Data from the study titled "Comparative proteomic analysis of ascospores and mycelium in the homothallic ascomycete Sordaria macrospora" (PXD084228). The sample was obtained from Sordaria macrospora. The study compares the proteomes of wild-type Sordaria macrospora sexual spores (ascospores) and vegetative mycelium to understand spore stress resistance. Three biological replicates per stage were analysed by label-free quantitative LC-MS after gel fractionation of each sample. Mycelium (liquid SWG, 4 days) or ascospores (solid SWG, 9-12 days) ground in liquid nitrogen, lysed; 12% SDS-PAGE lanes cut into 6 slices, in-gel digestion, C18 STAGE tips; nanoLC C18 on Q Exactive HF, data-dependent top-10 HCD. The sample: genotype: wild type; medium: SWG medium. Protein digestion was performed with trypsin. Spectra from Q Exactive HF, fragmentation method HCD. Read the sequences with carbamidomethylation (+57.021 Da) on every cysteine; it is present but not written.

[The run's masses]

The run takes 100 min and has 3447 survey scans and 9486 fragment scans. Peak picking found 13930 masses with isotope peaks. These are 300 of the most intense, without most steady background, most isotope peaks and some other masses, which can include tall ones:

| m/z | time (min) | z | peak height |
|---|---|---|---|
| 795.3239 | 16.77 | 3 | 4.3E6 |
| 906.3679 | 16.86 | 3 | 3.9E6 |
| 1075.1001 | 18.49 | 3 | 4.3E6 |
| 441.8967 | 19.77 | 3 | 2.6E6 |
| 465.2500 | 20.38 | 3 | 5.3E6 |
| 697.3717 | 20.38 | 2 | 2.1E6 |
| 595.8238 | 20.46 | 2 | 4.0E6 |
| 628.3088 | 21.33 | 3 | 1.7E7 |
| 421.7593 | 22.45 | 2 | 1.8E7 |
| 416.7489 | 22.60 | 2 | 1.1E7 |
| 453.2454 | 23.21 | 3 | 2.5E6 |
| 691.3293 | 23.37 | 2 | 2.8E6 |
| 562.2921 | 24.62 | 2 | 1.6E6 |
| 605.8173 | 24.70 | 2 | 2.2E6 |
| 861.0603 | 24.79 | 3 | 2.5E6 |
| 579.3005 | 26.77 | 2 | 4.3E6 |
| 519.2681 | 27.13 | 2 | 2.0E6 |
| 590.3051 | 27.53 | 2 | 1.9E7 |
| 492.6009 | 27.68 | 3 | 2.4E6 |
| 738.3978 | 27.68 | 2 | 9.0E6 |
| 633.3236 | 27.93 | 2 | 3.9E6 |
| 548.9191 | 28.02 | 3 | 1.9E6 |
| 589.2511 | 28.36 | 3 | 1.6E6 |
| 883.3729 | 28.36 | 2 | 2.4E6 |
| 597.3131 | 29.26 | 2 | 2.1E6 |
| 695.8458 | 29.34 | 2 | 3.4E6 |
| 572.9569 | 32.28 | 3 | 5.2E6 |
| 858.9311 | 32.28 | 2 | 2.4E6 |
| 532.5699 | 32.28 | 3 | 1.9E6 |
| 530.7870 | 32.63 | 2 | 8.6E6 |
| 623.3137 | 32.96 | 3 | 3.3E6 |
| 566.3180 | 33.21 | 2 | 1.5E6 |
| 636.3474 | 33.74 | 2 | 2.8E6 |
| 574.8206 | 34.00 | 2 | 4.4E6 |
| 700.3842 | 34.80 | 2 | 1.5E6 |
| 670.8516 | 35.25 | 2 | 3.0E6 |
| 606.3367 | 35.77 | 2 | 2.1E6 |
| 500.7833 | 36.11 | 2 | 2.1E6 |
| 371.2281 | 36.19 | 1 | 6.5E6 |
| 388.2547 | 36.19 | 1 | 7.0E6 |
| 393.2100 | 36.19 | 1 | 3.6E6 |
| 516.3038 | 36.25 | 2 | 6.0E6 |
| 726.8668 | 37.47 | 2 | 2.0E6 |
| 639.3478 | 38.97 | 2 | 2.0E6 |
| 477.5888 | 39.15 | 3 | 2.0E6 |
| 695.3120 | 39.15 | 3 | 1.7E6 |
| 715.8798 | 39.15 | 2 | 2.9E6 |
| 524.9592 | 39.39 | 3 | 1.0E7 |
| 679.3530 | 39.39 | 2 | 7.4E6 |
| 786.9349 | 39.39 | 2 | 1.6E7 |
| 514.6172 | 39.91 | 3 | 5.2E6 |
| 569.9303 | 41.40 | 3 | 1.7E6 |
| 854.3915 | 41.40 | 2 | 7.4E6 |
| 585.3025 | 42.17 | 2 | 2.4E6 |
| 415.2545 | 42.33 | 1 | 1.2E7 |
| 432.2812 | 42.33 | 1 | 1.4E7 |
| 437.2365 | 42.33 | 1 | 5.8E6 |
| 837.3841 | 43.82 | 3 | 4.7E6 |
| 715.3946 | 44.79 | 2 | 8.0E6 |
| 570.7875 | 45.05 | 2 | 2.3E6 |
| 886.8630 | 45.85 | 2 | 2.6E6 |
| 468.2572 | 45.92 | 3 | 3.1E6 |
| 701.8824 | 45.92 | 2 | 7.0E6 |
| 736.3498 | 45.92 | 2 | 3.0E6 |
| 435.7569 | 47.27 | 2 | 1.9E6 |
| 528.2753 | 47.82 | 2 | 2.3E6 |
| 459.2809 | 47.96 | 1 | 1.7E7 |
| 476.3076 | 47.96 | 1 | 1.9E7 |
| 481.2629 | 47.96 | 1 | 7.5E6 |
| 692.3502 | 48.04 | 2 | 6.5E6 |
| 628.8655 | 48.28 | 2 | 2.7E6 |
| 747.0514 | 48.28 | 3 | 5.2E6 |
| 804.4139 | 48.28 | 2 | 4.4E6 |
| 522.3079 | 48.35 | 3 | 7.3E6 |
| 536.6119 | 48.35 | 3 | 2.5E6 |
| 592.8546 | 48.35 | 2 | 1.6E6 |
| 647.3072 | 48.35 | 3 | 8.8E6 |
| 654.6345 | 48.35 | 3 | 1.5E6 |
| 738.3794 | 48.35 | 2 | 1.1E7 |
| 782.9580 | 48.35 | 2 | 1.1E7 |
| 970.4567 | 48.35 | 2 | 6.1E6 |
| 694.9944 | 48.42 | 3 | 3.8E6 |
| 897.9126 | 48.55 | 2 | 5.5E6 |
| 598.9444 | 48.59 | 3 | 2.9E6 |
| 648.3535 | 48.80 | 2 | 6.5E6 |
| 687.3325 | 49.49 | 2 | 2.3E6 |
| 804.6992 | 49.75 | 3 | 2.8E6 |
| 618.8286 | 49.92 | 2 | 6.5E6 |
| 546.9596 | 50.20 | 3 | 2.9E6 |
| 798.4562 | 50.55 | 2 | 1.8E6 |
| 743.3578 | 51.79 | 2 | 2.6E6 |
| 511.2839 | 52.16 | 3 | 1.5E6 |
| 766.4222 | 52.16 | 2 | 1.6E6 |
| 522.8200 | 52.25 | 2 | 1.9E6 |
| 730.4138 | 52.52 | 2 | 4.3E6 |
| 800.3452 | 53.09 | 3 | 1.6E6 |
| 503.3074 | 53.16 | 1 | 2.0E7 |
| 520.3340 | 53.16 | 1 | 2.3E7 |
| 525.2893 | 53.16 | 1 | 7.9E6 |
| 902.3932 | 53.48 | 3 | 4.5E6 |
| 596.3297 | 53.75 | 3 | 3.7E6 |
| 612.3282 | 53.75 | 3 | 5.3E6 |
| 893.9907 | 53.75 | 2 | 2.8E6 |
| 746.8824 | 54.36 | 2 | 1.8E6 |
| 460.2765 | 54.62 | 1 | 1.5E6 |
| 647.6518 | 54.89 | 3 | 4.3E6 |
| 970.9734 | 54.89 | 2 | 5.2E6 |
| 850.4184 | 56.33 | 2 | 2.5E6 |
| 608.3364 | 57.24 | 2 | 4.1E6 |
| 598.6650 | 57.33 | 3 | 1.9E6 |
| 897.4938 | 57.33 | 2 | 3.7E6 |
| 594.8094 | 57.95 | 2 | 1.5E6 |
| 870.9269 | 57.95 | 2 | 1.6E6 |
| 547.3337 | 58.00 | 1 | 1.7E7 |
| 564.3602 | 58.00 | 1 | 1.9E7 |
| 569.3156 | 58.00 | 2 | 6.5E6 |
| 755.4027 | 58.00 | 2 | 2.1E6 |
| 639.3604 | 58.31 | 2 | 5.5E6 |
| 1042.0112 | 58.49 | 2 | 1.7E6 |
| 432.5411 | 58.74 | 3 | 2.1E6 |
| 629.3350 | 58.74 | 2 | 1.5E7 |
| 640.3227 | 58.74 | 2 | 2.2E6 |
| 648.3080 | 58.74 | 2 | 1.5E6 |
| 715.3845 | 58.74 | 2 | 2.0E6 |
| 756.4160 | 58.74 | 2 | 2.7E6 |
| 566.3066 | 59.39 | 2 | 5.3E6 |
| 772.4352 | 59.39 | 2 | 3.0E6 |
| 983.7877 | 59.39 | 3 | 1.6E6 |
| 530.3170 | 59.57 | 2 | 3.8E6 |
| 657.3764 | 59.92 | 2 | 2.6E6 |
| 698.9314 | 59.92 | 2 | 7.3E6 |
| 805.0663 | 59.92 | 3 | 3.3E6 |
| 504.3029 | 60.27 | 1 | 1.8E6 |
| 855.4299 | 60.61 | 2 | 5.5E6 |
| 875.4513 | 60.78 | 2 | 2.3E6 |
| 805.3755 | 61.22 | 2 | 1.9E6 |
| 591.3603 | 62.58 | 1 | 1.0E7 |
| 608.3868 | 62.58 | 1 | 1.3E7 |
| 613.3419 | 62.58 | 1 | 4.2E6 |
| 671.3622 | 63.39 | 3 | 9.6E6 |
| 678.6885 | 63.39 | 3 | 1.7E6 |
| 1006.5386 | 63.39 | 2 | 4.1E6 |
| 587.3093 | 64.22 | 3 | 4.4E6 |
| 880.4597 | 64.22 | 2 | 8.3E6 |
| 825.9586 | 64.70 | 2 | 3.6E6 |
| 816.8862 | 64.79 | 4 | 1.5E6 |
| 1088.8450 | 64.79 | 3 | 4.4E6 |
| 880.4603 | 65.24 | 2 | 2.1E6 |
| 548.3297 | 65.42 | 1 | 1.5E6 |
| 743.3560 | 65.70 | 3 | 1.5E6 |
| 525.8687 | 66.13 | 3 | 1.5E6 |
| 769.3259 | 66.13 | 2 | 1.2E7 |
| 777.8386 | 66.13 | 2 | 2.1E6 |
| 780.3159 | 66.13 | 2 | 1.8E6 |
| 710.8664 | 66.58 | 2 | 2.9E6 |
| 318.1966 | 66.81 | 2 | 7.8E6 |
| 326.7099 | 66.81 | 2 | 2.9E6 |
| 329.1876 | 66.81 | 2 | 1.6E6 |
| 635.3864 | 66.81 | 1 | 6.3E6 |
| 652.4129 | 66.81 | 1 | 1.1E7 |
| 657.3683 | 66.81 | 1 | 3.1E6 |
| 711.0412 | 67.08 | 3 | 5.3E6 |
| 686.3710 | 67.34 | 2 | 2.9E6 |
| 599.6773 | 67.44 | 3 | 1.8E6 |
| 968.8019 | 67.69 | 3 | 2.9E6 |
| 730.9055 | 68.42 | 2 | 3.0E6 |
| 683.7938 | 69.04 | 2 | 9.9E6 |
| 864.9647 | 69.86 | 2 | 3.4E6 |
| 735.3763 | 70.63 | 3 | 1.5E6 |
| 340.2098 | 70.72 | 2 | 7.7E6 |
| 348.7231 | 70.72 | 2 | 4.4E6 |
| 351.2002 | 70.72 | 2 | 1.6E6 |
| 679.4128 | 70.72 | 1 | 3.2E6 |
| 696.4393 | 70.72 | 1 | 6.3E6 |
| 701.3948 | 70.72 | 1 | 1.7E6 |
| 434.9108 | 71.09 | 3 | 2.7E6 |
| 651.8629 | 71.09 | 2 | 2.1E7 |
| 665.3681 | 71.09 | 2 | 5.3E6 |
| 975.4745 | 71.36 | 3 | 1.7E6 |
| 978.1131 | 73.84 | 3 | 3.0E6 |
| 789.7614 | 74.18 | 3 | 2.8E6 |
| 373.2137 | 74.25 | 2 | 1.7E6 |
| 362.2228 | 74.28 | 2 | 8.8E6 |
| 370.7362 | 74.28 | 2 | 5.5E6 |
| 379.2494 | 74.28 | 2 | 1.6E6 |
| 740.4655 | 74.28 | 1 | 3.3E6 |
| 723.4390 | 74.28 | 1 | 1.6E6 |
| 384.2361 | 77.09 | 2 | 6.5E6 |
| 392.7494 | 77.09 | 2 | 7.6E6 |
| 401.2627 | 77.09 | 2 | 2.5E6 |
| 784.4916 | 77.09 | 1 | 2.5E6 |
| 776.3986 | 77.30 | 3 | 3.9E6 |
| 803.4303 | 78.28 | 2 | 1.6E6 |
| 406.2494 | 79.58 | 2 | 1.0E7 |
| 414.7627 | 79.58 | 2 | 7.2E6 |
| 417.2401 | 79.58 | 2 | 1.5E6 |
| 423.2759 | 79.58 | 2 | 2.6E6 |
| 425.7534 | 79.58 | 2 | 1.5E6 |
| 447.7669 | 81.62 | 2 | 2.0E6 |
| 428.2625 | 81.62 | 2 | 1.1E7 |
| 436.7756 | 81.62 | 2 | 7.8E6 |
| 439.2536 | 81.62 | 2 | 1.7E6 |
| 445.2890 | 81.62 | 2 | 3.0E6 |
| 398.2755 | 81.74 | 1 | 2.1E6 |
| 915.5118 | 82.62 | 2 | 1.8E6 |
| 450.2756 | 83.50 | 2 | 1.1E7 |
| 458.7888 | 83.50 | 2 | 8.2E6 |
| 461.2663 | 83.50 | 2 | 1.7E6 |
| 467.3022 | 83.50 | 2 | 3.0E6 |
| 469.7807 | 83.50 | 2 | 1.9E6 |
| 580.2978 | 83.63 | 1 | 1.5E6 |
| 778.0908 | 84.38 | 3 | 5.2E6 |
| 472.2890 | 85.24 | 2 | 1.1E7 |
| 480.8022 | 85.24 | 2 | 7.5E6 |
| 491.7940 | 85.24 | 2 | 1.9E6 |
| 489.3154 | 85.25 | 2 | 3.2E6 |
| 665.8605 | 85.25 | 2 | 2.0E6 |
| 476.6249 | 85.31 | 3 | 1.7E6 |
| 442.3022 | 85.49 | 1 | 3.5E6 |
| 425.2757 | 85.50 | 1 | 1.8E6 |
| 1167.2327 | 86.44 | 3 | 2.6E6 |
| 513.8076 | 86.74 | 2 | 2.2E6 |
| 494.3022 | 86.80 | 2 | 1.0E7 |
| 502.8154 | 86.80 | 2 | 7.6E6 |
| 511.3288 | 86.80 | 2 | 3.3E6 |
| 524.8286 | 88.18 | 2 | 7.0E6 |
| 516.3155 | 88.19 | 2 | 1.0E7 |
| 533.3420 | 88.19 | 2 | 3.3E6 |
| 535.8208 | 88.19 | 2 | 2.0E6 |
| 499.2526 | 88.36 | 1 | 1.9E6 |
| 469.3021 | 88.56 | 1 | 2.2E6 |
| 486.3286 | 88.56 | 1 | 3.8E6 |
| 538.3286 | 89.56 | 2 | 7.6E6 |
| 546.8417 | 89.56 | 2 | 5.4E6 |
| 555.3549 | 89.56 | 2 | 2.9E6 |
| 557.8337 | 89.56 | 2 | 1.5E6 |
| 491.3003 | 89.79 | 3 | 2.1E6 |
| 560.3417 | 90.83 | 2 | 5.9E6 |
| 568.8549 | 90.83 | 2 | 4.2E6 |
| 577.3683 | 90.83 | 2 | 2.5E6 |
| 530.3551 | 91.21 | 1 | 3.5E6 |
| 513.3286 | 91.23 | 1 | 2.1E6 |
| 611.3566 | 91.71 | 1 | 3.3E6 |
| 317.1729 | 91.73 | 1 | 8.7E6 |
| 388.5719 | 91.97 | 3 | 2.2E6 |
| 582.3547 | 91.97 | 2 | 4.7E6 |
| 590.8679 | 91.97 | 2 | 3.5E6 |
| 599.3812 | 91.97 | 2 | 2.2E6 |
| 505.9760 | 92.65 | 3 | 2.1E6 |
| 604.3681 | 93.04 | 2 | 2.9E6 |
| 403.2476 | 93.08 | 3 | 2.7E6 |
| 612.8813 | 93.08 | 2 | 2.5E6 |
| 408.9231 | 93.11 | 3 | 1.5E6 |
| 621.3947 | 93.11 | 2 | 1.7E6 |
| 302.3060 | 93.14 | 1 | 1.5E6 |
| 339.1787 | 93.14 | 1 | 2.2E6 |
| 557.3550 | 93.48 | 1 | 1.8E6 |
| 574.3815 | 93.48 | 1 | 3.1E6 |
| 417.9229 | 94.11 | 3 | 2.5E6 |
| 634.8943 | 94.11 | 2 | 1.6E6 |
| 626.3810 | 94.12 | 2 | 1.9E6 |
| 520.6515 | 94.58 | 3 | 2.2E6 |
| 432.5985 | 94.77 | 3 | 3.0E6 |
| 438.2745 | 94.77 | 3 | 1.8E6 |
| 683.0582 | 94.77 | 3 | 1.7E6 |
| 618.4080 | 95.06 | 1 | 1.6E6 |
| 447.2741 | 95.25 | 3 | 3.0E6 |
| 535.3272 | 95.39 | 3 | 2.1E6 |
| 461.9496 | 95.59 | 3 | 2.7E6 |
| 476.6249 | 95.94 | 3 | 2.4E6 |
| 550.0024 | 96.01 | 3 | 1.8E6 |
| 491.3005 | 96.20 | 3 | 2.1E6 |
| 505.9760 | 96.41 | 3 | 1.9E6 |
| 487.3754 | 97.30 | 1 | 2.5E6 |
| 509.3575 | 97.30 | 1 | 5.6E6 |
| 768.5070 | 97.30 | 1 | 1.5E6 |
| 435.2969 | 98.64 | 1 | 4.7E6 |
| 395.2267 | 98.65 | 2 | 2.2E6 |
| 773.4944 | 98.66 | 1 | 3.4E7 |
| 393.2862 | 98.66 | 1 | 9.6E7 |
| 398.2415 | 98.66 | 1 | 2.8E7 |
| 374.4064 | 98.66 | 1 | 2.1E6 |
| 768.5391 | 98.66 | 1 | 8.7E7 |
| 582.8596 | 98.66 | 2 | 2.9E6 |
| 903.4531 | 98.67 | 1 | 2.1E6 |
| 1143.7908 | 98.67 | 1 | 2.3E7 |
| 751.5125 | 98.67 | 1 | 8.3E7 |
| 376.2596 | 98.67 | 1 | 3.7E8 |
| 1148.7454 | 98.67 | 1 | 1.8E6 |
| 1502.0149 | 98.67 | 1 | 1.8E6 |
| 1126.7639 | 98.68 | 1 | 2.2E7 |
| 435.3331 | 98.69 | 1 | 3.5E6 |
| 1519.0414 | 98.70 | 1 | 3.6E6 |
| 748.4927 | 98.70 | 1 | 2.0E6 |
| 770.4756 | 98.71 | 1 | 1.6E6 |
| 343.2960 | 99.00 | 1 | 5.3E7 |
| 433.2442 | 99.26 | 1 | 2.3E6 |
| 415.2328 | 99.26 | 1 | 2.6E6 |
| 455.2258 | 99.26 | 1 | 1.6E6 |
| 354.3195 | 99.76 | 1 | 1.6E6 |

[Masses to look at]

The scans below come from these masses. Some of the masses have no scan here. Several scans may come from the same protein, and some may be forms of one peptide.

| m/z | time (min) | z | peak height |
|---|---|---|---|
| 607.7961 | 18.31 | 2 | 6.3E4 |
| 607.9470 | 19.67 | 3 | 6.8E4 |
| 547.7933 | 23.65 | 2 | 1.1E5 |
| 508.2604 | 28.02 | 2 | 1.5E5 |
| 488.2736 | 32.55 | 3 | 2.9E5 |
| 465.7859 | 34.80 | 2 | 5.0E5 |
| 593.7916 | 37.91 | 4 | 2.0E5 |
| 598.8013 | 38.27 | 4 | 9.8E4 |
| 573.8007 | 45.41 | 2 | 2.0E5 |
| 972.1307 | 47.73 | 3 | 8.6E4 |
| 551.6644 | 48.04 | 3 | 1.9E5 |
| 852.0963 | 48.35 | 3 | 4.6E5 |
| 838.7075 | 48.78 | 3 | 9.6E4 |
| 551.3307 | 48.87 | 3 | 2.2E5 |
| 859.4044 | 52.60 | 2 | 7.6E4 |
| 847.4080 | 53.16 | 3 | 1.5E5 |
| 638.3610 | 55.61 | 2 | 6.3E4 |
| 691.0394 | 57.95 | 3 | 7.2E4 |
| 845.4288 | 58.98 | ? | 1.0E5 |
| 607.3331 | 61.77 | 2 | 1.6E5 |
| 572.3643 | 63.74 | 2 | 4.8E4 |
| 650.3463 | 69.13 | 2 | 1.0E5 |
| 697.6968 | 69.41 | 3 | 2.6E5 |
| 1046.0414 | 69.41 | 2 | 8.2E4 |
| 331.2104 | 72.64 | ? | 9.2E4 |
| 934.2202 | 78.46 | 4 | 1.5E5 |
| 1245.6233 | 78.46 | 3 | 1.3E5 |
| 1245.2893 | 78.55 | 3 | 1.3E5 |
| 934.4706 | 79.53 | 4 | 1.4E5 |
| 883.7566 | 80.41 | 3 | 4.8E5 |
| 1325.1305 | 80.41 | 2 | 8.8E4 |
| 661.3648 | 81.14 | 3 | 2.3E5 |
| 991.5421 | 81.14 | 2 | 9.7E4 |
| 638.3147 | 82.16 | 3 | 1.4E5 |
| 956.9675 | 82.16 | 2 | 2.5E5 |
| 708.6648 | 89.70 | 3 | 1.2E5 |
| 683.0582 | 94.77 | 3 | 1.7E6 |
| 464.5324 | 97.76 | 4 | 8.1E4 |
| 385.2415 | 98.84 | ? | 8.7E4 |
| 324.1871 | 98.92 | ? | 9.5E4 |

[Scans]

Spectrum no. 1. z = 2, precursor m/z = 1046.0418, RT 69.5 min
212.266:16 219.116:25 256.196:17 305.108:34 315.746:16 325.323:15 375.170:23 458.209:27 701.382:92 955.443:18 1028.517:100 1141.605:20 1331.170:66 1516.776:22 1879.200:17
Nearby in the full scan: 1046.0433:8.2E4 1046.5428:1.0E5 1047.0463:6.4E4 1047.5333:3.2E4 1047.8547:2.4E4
Candidate: M(ox)VQTVIDFLPETPNLETK - 90%
Fragment matches:
y9 1028.52
y6 701.38
b4-H2O 458.21
a2 219.12
b3 375.17
y13 1516.78
y10 1141.61

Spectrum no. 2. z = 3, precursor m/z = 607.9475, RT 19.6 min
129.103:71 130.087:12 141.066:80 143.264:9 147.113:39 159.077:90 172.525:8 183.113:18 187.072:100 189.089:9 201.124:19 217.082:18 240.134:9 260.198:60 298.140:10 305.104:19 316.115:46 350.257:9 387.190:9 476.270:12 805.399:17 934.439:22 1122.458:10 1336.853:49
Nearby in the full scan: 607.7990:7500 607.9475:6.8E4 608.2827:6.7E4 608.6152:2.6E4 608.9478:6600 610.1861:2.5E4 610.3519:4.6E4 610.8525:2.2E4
Candidate: GEEVSEEKEDDVTDLK - 90%
Fragment matches:
b2 187.07
a2 159.08
y1-H2O 129.10
y2 260.20
b3 316.12
y1 147.11
y8 934.44
int(VT) 201.12
int(VT-H2O) 183.11
int(SE) 217.08
y7 805.40
y4 476.27
y1-NH3 130.09
int(SE-CO) 189.09
int(EEK) 387.19

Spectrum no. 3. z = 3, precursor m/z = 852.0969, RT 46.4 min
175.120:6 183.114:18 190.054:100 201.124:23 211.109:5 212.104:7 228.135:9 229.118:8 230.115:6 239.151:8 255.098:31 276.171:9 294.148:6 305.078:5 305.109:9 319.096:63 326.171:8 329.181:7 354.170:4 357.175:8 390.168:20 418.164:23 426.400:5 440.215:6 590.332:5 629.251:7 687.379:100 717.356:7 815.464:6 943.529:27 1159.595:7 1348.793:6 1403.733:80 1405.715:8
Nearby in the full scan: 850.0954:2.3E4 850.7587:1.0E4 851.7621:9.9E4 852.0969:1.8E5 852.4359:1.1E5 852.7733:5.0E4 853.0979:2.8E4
Candidate: no reliable match

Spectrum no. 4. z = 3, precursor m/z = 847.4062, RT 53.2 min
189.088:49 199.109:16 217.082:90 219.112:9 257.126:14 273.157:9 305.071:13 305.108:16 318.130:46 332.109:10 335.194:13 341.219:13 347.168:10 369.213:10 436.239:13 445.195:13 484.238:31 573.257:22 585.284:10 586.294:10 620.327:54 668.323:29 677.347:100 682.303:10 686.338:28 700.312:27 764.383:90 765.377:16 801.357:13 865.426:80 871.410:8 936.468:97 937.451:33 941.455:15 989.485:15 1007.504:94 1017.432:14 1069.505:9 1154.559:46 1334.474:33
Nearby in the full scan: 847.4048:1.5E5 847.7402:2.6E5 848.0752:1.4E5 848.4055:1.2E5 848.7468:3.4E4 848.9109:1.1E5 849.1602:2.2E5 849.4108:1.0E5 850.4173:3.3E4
Candidate: SETPTGLDTDLQQFAATSGPSTSTK - 99%
Fragment matches:
y7 677.35
y10 936.47
y11 1007.50
y8 764.38
b2 217.08
y9 865.43
y6 620.33
a2 189.09
y12 1154.56
b3 318.13
int(PTGLD) 484.24
b7-H2O 668.32
b7 686.34
b6 573.26
int(TP) 199.11
y11-H2O 989.49
b10 1017.43
int(QQ) 257.13
y4 436.24
y3 335.19
int(LDTD) 445.20
b8 801.36
int(PTGL) 369.21
int(DTD) 332.11
int(FA) 219.11

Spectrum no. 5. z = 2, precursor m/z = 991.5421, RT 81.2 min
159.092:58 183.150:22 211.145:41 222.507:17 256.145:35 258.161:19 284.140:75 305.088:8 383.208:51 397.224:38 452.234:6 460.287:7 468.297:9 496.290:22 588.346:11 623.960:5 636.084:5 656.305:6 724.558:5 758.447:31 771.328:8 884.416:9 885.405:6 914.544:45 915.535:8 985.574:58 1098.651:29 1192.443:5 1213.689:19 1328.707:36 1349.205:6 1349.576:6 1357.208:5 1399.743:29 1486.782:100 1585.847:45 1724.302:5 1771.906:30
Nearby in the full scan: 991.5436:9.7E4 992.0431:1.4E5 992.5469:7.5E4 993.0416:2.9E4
Candidate: IPWVSADDIAGVAVQALTR - 99%
Fragment matches:
y15 1486.78
int(PW) 284.14
y10 985.57
immonium W 159.09
int(PWV) 383.21
y16 1585.85
y9 914.54
b2 211.15
b3 397.22
y13 1328.71
int(PW-CO) 256.15
y7 758.45
y17 1771.91
y11 1098.65
y14 1399.74
a2 183.15
b4 496.29
y12 1213.69
y2-H2O 258.16
y5 588.35
a4 468.30
b8 884.42
y4 460.29
int(PWVSAD) 656.31

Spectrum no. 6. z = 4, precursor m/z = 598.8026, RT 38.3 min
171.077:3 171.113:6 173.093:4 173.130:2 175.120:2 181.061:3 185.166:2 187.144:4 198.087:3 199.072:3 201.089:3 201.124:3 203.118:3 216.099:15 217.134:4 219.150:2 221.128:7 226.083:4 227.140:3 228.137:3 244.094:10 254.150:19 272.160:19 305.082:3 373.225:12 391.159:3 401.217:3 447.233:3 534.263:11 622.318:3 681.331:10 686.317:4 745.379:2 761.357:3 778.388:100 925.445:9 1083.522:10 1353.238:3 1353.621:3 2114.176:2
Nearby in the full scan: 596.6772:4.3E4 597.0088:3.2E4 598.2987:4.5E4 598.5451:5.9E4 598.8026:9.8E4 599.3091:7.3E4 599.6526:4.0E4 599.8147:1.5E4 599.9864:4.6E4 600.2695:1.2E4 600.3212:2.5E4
Candidate: none found

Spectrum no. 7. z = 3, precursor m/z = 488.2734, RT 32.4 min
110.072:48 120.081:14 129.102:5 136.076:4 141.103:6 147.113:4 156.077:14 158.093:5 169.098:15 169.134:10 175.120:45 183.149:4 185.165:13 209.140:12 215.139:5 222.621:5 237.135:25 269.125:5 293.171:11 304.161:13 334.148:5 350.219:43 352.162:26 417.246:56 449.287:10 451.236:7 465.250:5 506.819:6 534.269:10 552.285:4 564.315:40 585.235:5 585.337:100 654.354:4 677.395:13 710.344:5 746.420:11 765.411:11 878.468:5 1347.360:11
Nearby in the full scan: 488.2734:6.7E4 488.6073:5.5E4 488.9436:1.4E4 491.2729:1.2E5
Candidate: IVHVDLSNPALER - 99%
Fragment matches:
y5 585.34
y3 417.25
immonium H 110.07
y1 175.12
b3 350.22
b5 564.32
int(HVD) 352.16
int(VH) 237.14
int(PA) 169.10
b6 677.40
a2 185.17
y2 304.16
int(VH-CO) 209.14
y5++ 293.17
b7-H2O 746.42
b4 449.29
int(PA-CO) 141.10
b8 878.47
y1-NH3 158.09

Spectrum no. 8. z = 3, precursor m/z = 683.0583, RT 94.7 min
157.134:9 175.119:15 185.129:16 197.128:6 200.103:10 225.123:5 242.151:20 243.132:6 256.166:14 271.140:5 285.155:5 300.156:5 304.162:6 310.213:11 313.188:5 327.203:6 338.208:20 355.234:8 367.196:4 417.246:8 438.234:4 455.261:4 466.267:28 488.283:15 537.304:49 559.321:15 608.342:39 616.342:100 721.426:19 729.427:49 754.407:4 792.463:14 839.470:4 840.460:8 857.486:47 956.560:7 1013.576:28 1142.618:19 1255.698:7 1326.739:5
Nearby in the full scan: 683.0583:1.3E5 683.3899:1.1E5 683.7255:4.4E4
Candidate: GAIVAFTRGLSNQQAGKGIR isolated at M+3 - 60%
Fragment matches:
y7 729.43
b11++ 537.30
y8 857.49
b3 242.15
y1 175.12
b6 559.32
y8-NH3 840.46
int(AIVA) 355.23

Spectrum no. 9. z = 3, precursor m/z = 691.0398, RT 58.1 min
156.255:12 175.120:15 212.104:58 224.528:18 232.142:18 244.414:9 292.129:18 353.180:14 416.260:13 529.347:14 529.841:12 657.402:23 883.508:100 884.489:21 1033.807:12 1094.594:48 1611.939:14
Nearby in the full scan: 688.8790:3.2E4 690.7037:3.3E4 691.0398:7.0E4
Candidate: ATYQALLSQPNPEQLAIGR isolated at M+1 - 90%
Fragment matches:
y8 883.51
int(PN) 212.10
y10 1094.59
y6 657.40
int(YQ) 292.13
y2 232.14
y1 175.12
y5 529.35
y4 416.26

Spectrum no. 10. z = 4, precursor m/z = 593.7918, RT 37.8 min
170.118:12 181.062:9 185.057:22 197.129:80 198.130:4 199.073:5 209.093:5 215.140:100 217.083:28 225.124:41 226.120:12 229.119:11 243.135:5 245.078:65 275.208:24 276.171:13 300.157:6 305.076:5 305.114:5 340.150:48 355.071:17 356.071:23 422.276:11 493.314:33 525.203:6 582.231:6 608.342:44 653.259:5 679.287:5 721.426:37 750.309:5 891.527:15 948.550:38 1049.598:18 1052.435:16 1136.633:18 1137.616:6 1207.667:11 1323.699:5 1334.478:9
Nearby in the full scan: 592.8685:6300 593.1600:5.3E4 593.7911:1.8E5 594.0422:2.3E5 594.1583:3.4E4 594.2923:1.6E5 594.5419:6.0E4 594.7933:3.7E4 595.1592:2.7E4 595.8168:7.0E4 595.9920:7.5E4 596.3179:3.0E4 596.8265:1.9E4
Candidate: EIDEPGAGSGHDASTGGLLDAFKK - 90%
Fragment matches:
a2 215.14
int(DE) 245.08
b3-H2O 340.15
y5 608.34
b2-H2O 225.12
y9 948.55
y6 721.43
y4 493.31
int(DE-CO) 217.08
y2 275.21
y11 1136.63
y10 1049.60
y8 891.53
int(FK) 276.17
int(PGA) 226.12
int(ID) 229.12
y3 422.28
y12 1207.67
int(LDA) 300.16
b2 243.14

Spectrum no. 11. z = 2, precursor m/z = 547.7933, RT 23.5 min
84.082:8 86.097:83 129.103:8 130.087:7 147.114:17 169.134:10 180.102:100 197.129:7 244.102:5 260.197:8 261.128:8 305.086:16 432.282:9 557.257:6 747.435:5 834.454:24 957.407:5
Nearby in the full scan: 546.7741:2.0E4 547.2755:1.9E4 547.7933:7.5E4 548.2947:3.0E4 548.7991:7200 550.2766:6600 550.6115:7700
Candidate: LM(ox)SSLDTAIK - 99%
Fragment matches:
immonium L/I 86.10
y8 834.45
y1 147.11
y4 432.28
y1-H2O 129.10
immonium K-NH3 84.08
y2 260.20
b2 261.13
b2-CH4SO 197.13
y1-NH3 130.09
y7 747.44

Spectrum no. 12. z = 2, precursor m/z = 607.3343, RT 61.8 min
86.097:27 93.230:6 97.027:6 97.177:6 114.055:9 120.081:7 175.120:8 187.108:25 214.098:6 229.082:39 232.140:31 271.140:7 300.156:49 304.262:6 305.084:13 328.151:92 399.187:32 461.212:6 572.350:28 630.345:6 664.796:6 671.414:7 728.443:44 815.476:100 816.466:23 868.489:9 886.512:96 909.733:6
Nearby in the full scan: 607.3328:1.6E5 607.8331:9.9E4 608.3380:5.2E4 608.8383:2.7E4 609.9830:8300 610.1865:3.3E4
Candidate: no reliable match

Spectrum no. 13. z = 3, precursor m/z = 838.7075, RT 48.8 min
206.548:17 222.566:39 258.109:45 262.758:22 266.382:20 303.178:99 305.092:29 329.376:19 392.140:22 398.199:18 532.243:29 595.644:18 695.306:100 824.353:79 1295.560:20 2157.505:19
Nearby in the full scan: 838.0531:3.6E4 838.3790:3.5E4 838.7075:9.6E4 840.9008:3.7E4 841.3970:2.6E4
Candidate: SSTLALDGVDEEGEDGLEYNDQR isolated at M+2 - 60%
Fragment matches:
y5 695.31
y2 303.18
y6 824.35
b3-H2O 258.11
y4 532.24
y11 1295.56

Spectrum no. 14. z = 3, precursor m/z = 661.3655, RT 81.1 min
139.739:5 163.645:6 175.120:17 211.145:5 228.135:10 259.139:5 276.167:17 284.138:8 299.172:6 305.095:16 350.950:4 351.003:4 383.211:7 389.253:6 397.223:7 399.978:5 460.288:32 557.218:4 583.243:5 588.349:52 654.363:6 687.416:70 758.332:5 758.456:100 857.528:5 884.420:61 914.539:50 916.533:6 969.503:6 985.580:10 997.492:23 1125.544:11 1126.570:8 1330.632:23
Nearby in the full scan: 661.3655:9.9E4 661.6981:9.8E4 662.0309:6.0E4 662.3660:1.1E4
Same neutral mass as scan 5, at another charge and at about the same time. The peaks in common include scan 5's b2, b3, b8, y4, y5, y7, y9 and y10.
Candidate: IPWVSADDIAGVAVQALTR - 99%
Fragment matches:
y7 758.46
y6 687.42
b8 884.42
y5 588.35
y9 914.54
y4 460.29
b9 997.49
y1 175.12
y2 276.17
b11 1125.54
y10 985.58
int(VQ) 228.14
int(PW) 284.14
int(PWV) 383.21
b3 397.22
y3 389.25
a9 969.50
b6 654.36
int(AVQ) 299.17
y2-NH3 259.14
b2 211.15
y8 857.53

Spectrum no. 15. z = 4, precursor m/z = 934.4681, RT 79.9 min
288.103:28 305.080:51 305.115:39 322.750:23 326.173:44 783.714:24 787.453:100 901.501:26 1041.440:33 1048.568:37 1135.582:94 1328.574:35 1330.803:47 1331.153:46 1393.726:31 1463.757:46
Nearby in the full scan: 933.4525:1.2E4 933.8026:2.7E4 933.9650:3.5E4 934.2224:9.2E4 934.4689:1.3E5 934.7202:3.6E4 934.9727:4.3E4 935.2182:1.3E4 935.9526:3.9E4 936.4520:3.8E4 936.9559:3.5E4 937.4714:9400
Candidate: NDGNPATHSFVTSPDLVVAM(ox)SIAGSLSFNPLTDTLK isolated at M+2 - 60%
Fragment matches:
y7 787.45
y10 1135.58
y14 1463.76
y9 1048.57
b13 1328.57
b10 1041.44
y8 901.50

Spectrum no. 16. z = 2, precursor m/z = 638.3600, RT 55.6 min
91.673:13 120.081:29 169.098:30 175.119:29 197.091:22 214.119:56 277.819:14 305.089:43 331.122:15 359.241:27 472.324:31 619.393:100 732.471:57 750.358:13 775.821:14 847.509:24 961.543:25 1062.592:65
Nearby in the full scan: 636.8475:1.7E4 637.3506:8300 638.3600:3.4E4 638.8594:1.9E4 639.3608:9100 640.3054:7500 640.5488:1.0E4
Candidate: VNTNDIFIALR - 99%
Fragment matches:
y5 619.39
y9 1062.59
y6 732.47
b2 214.12
y4 472.32
y1 175.12
immonium F 120.08
y3 359.24
y8 961.54
y7 847.51
b2-NH3 197.09
int(TND) 331.12

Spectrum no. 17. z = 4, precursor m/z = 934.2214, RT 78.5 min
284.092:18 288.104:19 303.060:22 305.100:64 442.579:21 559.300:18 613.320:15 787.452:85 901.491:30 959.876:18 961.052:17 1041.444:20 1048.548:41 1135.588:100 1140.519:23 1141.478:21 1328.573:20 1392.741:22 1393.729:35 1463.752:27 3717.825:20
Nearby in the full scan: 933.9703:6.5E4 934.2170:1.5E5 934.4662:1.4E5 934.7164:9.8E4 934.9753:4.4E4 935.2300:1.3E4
Candidate: NDGNPATHSFVTSPDLVVAM(ox)SIAGSLSFNPLTDTLK isolated at M+1 - 90%
Fragment matches:
y10 1135.59
y7 787.45
y9 1048.55
y8 901.49
y14 1463.75
b11 1140.52
y13 1392.74
b10 1041.44
b13 1328.57
y5-H2O 559.30

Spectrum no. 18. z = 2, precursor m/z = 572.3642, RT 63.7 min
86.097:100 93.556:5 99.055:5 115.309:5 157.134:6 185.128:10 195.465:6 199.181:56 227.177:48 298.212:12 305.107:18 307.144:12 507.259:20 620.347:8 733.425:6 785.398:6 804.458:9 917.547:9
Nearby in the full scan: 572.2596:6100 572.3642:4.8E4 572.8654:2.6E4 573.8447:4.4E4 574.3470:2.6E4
Candidate: ILIAIISLCK - 99%
Fragment matches:
immonium L/I 86.10
a2 199.18
b2 227.18
y4 507.26
y2 307.14
int(LIA) 298.21
int(IA) 185.13
y7 804.46
y8 917.55
y5 620.35
int(IA-CO) 157.13
y6 733.43

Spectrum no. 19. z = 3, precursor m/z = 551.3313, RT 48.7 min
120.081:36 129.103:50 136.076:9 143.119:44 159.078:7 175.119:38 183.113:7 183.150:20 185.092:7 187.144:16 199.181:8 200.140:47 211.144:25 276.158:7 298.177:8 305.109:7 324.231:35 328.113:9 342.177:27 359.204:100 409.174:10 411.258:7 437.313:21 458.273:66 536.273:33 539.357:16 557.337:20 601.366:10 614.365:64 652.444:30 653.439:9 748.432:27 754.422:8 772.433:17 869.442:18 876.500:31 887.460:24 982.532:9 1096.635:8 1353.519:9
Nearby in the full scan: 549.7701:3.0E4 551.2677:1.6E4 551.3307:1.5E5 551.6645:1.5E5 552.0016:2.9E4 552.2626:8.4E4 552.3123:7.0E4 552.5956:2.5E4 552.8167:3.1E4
Candidate: KSPILLLDGTGVVPSR - 99%
Fragment matches:
y3 359.20
y4 458.27
y6 614.37
y1 175.12
int(PIL) 324.23
b6 652.44
y3-NH3 342.18
int(PI) 211.14
y9 887.46
int(PILL) 437.31
y5 557.34
int(PI-CO) 183.15
y9-H2O 869.44
y8 772.43
b5 539.36
y10-H2O 982.53
y8-H2O 754.42
int(SPI) 298.18
int(SPIL) 411.26
int(SP) 185.09
int(GT) 159.08

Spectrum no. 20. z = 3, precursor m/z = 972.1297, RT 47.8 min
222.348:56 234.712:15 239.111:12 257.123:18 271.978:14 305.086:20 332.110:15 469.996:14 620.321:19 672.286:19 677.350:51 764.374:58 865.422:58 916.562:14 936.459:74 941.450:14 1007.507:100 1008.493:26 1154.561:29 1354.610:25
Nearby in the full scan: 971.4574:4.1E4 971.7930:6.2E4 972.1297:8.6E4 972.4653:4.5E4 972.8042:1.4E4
Candidate: EDKSETPTGLDTDLQQFAATSGPSTSTK isolated at M+2 - 85%
Fragment matches:
y10 936.46
y8 764.37
y9 865.42
y12 1154.56
b6-H2O 672.29
y6 620.32
int(QQ) 257.12
int(DTD) 332.11

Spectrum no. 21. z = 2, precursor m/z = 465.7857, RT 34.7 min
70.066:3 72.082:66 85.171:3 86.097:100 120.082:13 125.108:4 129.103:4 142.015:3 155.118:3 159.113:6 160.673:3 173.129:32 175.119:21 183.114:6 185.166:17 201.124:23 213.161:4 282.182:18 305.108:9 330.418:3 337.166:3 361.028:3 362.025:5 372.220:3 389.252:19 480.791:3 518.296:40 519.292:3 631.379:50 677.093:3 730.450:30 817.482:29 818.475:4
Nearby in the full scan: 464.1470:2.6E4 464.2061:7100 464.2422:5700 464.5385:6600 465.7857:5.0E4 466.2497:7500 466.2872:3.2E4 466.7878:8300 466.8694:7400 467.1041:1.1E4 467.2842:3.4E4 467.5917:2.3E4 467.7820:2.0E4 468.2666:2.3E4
Candidate: LSVIETLR - 99%
Fragment matches:
immonium L/I 86.10
immonium V 72.08
y5 631.38
y4 518.30
a2 173.13
y6 730.45
y7 817.48
b2 201.12
y1 175.12
y3 389.25
b3-H2O 282.18
int(VI-CO) 185.17
b2-H2O 183.11
int(VI) 213.16

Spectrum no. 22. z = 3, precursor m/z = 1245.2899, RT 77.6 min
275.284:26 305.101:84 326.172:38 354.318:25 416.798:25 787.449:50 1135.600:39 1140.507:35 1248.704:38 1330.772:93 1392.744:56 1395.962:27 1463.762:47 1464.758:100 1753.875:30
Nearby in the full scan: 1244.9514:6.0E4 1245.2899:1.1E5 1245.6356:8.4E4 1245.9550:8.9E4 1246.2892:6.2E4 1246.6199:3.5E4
Candidate: NDGNPATHSFVTSPDLVVAM(ox)SIAGSLSFNPLTDTLK isolated at M+1 - 60%
Fragment matches:
y14 isotope 1464.76
y13 1392.74
y7 787.45
y14 1463.76
y10 1135.60
int(PDL) 326.17
y11 1248.70
b11 1140.51

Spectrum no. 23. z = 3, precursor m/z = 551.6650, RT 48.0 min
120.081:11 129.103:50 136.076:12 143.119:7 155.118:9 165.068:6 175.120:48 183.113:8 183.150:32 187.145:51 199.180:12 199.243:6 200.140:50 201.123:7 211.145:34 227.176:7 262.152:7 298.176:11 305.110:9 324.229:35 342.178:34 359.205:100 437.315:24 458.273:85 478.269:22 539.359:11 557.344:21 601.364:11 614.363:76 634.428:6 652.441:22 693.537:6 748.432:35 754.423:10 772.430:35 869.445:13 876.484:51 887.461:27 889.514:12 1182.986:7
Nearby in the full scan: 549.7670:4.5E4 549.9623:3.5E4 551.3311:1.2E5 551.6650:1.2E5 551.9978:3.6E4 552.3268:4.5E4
Candidate: KSPILLLDGTGVVPSR isolated at M+1 - 99%
Fragment matches:
y3 359.21
y4 458.27
y6 614.36
y1 175.12
int(PIL) 324.23
y8 772.43
y3-NH3 342.18
int(PI) 211.15
int(PI-CO) 183.15
y9 887.46
int(PILL) 437.32
b6 652.44
y5 557.34
y9-H2O 869.45
int(IL-CO) 199.18
b5 539.36
int(SPI) 298.18
y8-H2O 754.42
int(IL) 227.18
y2 262.15
b6-H2O 634.43

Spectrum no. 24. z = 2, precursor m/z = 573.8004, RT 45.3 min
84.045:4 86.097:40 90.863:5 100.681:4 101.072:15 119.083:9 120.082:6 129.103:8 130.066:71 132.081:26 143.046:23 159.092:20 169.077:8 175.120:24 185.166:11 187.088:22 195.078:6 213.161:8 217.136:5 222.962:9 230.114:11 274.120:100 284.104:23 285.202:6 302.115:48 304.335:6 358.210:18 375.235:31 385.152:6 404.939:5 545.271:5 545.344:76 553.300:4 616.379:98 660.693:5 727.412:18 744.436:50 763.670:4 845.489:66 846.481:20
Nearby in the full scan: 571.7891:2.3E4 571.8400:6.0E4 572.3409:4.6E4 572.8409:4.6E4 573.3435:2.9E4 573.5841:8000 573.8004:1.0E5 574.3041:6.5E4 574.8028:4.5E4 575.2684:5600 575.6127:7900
Candidate: DWTQAGILSR - 99%
Fragment matches:
a2 274.12
y6 616.38
y5 545.34
y8 845.49
y7 744.44
b2 302.12
immonium L/I 86.10
y3 375.24
y1 175.12
b2-H2O 284.10
immonium W 159.09
y7-NH3 727.41
y3-NH3 358.21
immonium Q 101.07
int(TQ) 230.11
b3-H2O 385.15
immonium Q-NH3 84.05

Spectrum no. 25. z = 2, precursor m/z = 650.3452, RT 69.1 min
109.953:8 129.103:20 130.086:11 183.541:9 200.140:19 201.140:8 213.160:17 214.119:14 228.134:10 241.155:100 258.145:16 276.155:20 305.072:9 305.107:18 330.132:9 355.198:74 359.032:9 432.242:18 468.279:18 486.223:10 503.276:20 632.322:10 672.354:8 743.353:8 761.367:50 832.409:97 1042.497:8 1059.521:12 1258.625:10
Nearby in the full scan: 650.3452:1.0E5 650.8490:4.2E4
Candidate: (fo)-LVNLAEEAGVEK - 90%
Fragment matches:
b2 241.16
y8 832.41
b3 355.20
y7 761.37
y2 276.16
y1-H2O 129.10
y5 503.28
int(NL-CO) 200.14
y4 432.24
b4 468.28
a2 213.16
y2-H2O 258.15
int(VN) 214.12
y10 1059.52
y1-NH3 130.09
y6 632.32
int(NL) 228.13
y7-H2O 743.35
y10-NH3 1042.50

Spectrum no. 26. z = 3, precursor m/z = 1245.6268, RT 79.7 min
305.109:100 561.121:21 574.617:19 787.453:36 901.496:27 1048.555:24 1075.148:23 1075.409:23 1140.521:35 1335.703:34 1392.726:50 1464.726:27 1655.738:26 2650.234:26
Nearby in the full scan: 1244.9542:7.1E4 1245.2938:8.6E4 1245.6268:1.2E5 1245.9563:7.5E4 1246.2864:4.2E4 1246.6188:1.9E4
Candidate: NDGNPATHSFVTSPDLVVAM(ox)SIAGSLSFNPLTDTLK isolated at M+2 - 50%
Fragment matches:
y13 1392.73
y7 787.45
b11 1140.52
y12 1335.70
y8 901.50
y9 1048.56

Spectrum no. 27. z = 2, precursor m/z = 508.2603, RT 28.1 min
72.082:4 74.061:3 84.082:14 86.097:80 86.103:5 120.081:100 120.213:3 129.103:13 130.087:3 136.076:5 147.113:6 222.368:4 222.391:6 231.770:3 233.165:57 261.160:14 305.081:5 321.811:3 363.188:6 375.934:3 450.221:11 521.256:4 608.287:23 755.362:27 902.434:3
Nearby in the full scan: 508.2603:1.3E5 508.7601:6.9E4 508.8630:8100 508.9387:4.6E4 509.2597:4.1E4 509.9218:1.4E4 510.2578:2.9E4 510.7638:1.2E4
Candidate: LFFSASSEK - 99%
Fragment matches:
immonium F 120.08
immonium L/I 86.10
a2 233.17
y7 755.36
y6 608.29
b2 261.16
immonium K-NH3 84.08
y1-H2O 129.10
y4 450.22
y1 147.11
y3 363.19
y5 521.26
y1-NH3 130.09
y8 902.43

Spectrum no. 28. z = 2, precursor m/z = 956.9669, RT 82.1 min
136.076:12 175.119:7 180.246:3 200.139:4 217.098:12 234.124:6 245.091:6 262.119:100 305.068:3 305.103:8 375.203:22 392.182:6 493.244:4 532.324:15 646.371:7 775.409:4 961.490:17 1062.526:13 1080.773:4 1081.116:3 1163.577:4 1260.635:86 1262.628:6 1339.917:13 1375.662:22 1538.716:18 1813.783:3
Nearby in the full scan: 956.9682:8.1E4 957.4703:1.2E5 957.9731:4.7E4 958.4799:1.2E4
Candidate: FNLYDPTTWENPFIR - 99%
Fragment matches:
b2 262.12
y10 1260.64
y11 1375.66
b3 375.20
y12 1538.72
y7 961.49
y4 532.32
y8 1062.53
immonium Y 136.08
y5 646.37
y1 175.12
a2 234.12
b2-NH3 245.09
int(LYD) 392.18
y6 775.41
y9 1163.58

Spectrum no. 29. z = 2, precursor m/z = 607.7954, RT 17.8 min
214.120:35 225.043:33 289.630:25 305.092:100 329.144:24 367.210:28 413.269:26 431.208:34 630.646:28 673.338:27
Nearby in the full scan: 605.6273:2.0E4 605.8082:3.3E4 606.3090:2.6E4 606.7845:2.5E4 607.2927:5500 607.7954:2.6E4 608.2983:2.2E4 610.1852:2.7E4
Candidate: GGVNDVLEHM(ox)K - 90%
Fragment matches:
b3 214.12
y3 431.21
y3-CH4SO 367.21
y5 673.34
int(VND) 329.14

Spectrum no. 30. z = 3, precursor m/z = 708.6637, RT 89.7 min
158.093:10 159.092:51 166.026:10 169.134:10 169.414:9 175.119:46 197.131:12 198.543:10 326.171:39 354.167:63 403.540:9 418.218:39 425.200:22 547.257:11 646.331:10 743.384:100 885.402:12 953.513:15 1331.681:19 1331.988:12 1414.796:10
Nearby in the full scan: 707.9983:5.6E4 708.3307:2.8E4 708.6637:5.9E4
Candidate: no confident match

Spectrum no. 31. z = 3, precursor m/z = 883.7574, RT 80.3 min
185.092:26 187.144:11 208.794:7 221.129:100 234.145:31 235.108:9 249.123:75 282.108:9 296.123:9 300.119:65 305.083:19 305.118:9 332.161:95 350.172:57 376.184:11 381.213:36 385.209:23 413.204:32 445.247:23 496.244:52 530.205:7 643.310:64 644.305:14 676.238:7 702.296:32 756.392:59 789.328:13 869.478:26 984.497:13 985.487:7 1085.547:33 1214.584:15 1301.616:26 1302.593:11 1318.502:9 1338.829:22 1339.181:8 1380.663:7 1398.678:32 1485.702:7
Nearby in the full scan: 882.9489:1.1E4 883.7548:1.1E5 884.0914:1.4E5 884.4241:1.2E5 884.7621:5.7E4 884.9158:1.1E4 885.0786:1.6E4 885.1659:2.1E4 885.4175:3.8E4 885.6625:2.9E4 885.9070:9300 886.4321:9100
Candidate: TFTLPSDISSDSPSETDILFDFSK - 99%
Fragment matches:
a2 221.13
b3-H2O 332.16
b2 249.12
int(PSD) 300.12
y5 643.31
y6 756.39
b3 350.17
y4 496.24
y3 381.21
y9 1085.55
int(LPSD) 413.20
y12 1398.68
y2 234.15
y7 869.48
y11 1301.62
int(PS) 185.09
b4-H2O 445.25
y10 1214.58
y8 984.50
int(LFD) 376.18
int(FS) 235.11
int(PSD-H2O) 282.11
int(PSETD) 530.21
y12-H2O 1380.66
y13 1485.70

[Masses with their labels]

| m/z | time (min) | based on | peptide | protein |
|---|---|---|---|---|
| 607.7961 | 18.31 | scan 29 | GGVNDVLEHM(ox)K | Glucose-6-phosphate isomerase (A0A8S9A3C7) |
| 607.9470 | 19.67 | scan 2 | GEEVSEEKEDDVTDLK | PCI domain-containing protein (A0A8S9A2G9) |
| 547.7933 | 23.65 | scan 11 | LM(ox)SSLDTAIK | Uncharacterized protein (A0A8S8ZQX4) |
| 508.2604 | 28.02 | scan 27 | LFFSASSEK | Uncharacterized protein (A0A8S8ZQX4) |
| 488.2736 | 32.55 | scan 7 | IVHVDLSNPALER | Uncharacterized protein (A0A8S8ZQX4) |
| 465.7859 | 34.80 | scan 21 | LSVIETLR | PCI domain-containing protein (A0A8S9A2G9) |
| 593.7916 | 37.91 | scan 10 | EIDEPGAGSGHDASTGGLLDAFKK | Glucose-6-phosphate isomerase (A0A8S9A3C7) |
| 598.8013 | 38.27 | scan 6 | unknown | - |
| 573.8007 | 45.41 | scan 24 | DWTQAGILSR | PCI domain-containing protein (A0A8S9A2G9) |
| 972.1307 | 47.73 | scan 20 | EDKSETPTGLDTDLQQFAATSGPSTSTK isolated at M+2 | Uncharacterized protein (A0A8S8ZQX4) |
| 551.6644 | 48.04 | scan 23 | KSPILLLDGTGVVPSR isolated at M+1 | Uncharacterized protein (A0A8S8ZQX4) |
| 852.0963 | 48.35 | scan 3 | unknown | - |
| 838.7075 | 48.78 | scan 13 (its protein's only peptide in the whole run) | SSTLALDGVDEEGEDGLEYNDQR isolated at M+2 (uncertain) | Ribose-phosphate pyrophosphokinase 1 (A0A8S9A267), if the peptide is right (rests on one peptide) |
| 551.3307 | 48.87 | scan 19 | KSPILLLDGTGVVPSR | Uncharacterized protein (A0A8S8ZQX4) |
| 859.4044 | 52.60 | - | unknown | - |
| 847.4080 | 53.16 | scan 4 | SETPTGLDTDLQQFAATSGPSTSTK | Uncharacterized protein (A0A8S8ZQX4) |
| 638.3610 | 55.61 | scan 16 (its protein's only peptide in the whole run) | VNTNDIFIALR | Amidophosphoribosyltransferase (A0A8S8ZJQ4) (rests on one peptide) |
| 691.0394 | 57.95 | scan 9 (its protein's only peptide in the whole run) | ATYQALLSQPNPEQLAIGR isolated at M+1 | Small ribosomal subunit protein uS5m (A0A8S8ZKR6) (rests on one peptide) |
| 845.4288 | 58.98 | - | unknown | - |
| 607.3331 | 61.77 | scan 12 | unknown | - |
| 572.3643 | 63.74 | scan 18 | ILIAIISLCK | PCI domain-containing protein (A0A8S9A2G9) |
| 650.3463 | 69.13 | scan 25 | (fo)-LVNLAEEAGVEK | Glucose-6-phosphate isomerase (A0A8S9A3C7) |
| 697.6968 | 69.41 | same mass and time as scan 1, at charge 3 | M(ox)VQTVIDFLPETPNLETK | PCI domain-containing protein (A0A8S9A2G9) |
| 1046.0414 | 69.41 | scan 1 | M(ox)VQTVIDFLPETPNLETK | PCI domain-containing protein (A0A8S9A2G9) |
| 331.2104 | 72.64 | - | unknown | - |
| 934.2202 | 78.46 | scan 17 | NDGNPATHSFVTSPDLVVAM(ox)SIAGSLSFNPLTDTLK isolated at M+1 | Aconitate hydratase, mitochondrial (A0A8S9A201) |
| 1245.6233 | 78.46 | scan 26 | NDGNPATHSFVTSPDLVVAM(ox)SIAGSLSFNPLTDTLK isolated at M+2 (uncertain) | Aconitate hydratase, mitochondrial (A0A8S9A201), if the peptide is right |
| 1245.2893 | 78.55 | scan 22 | NDGNPATHSFVTSPDLVVAM(ox)SIAGSLSFNPLTDTLK isolated at M+1 (uncertain) | Aconitate hydratase, mitochondrial (A0A8S9A201), if the peptide is right |
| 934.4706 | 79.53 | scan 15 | NDGNPATHSFVTSPDLVVAM(ox)SIAGSLSFNPLTDTLK isolated at M+2 (uncertain) | Aconitate hydratase, mitochondrial (A0A8S9A201), if the peptide is right |
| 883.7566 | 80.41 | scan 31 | TFTLPSDISSDSPSETDILFDFSK | Glucose-6-phosphate isomerase (A0A8S9A3C7) |
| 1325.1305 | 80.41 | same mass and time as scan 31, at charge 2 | TFTLPSDISSDSPSETDILFDFSK | Glucose-6-phosphate isomerase (A0A8S9A3C7) |
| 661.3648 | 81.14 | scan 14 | IPWVSADDIAGVAVQALTR | Uncharacterized protein (A0A8S8ZQX4) |
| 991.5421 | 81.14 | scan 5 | IPWVSADDIAGVAVQALTR | Uncharacterized protein (A0A8S8ZQX4) |
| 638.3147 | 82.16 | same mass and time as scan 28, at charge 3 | FNLYDPTTWENPFIR | Uncharacterized protein (A0A8S8ZQX4) |
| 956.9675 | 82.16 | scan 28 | FNLYDPTTWENPFIR | Uncharacterized protein (A0A8S8ZQX4) |
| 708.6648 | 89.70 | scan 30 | unknown | - |
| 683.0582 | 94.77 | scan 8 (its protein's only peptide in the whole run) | GAIVAFTRGLSNQQAGKGIR isolated at M+3 (uncertain) | Oxidoreductase (A0A8S8ZJW1), if the peptide is right (rests on one peptide) |
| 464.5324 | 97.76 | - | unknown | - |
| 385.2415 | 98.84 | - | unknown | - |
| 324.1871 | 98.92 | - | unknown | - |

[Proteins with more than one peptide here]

- Scans 1, 2, 18, 21 and 24: 5 peptides of PCI domain-containing protein (SMACR_04308, A0A8S9A2G9). These scans cover residues 57-66, 95-120, 189-198 and 230-245 of its 494 residues.
- Scans 4, 5, 7, 11, 14, 19, 20, 23, 27 and 28: 8 peptides of Uncharacterized protein (SMACR_05172, A0A8S8ZQX4). These scans cover residues 61-76, 81-89, 107-121, 170-197, 354-372, 405-417 and 431-440 of its 474 residues.
- Scans 10, 25, 29 and 31: 4 peptides of Glucose-6-phosphate isomerase (SMACR_00816, A0A8S9A3C7). These scans cover residues 43-66, 77-88, 132-142 and 534-557 of its 561 residues.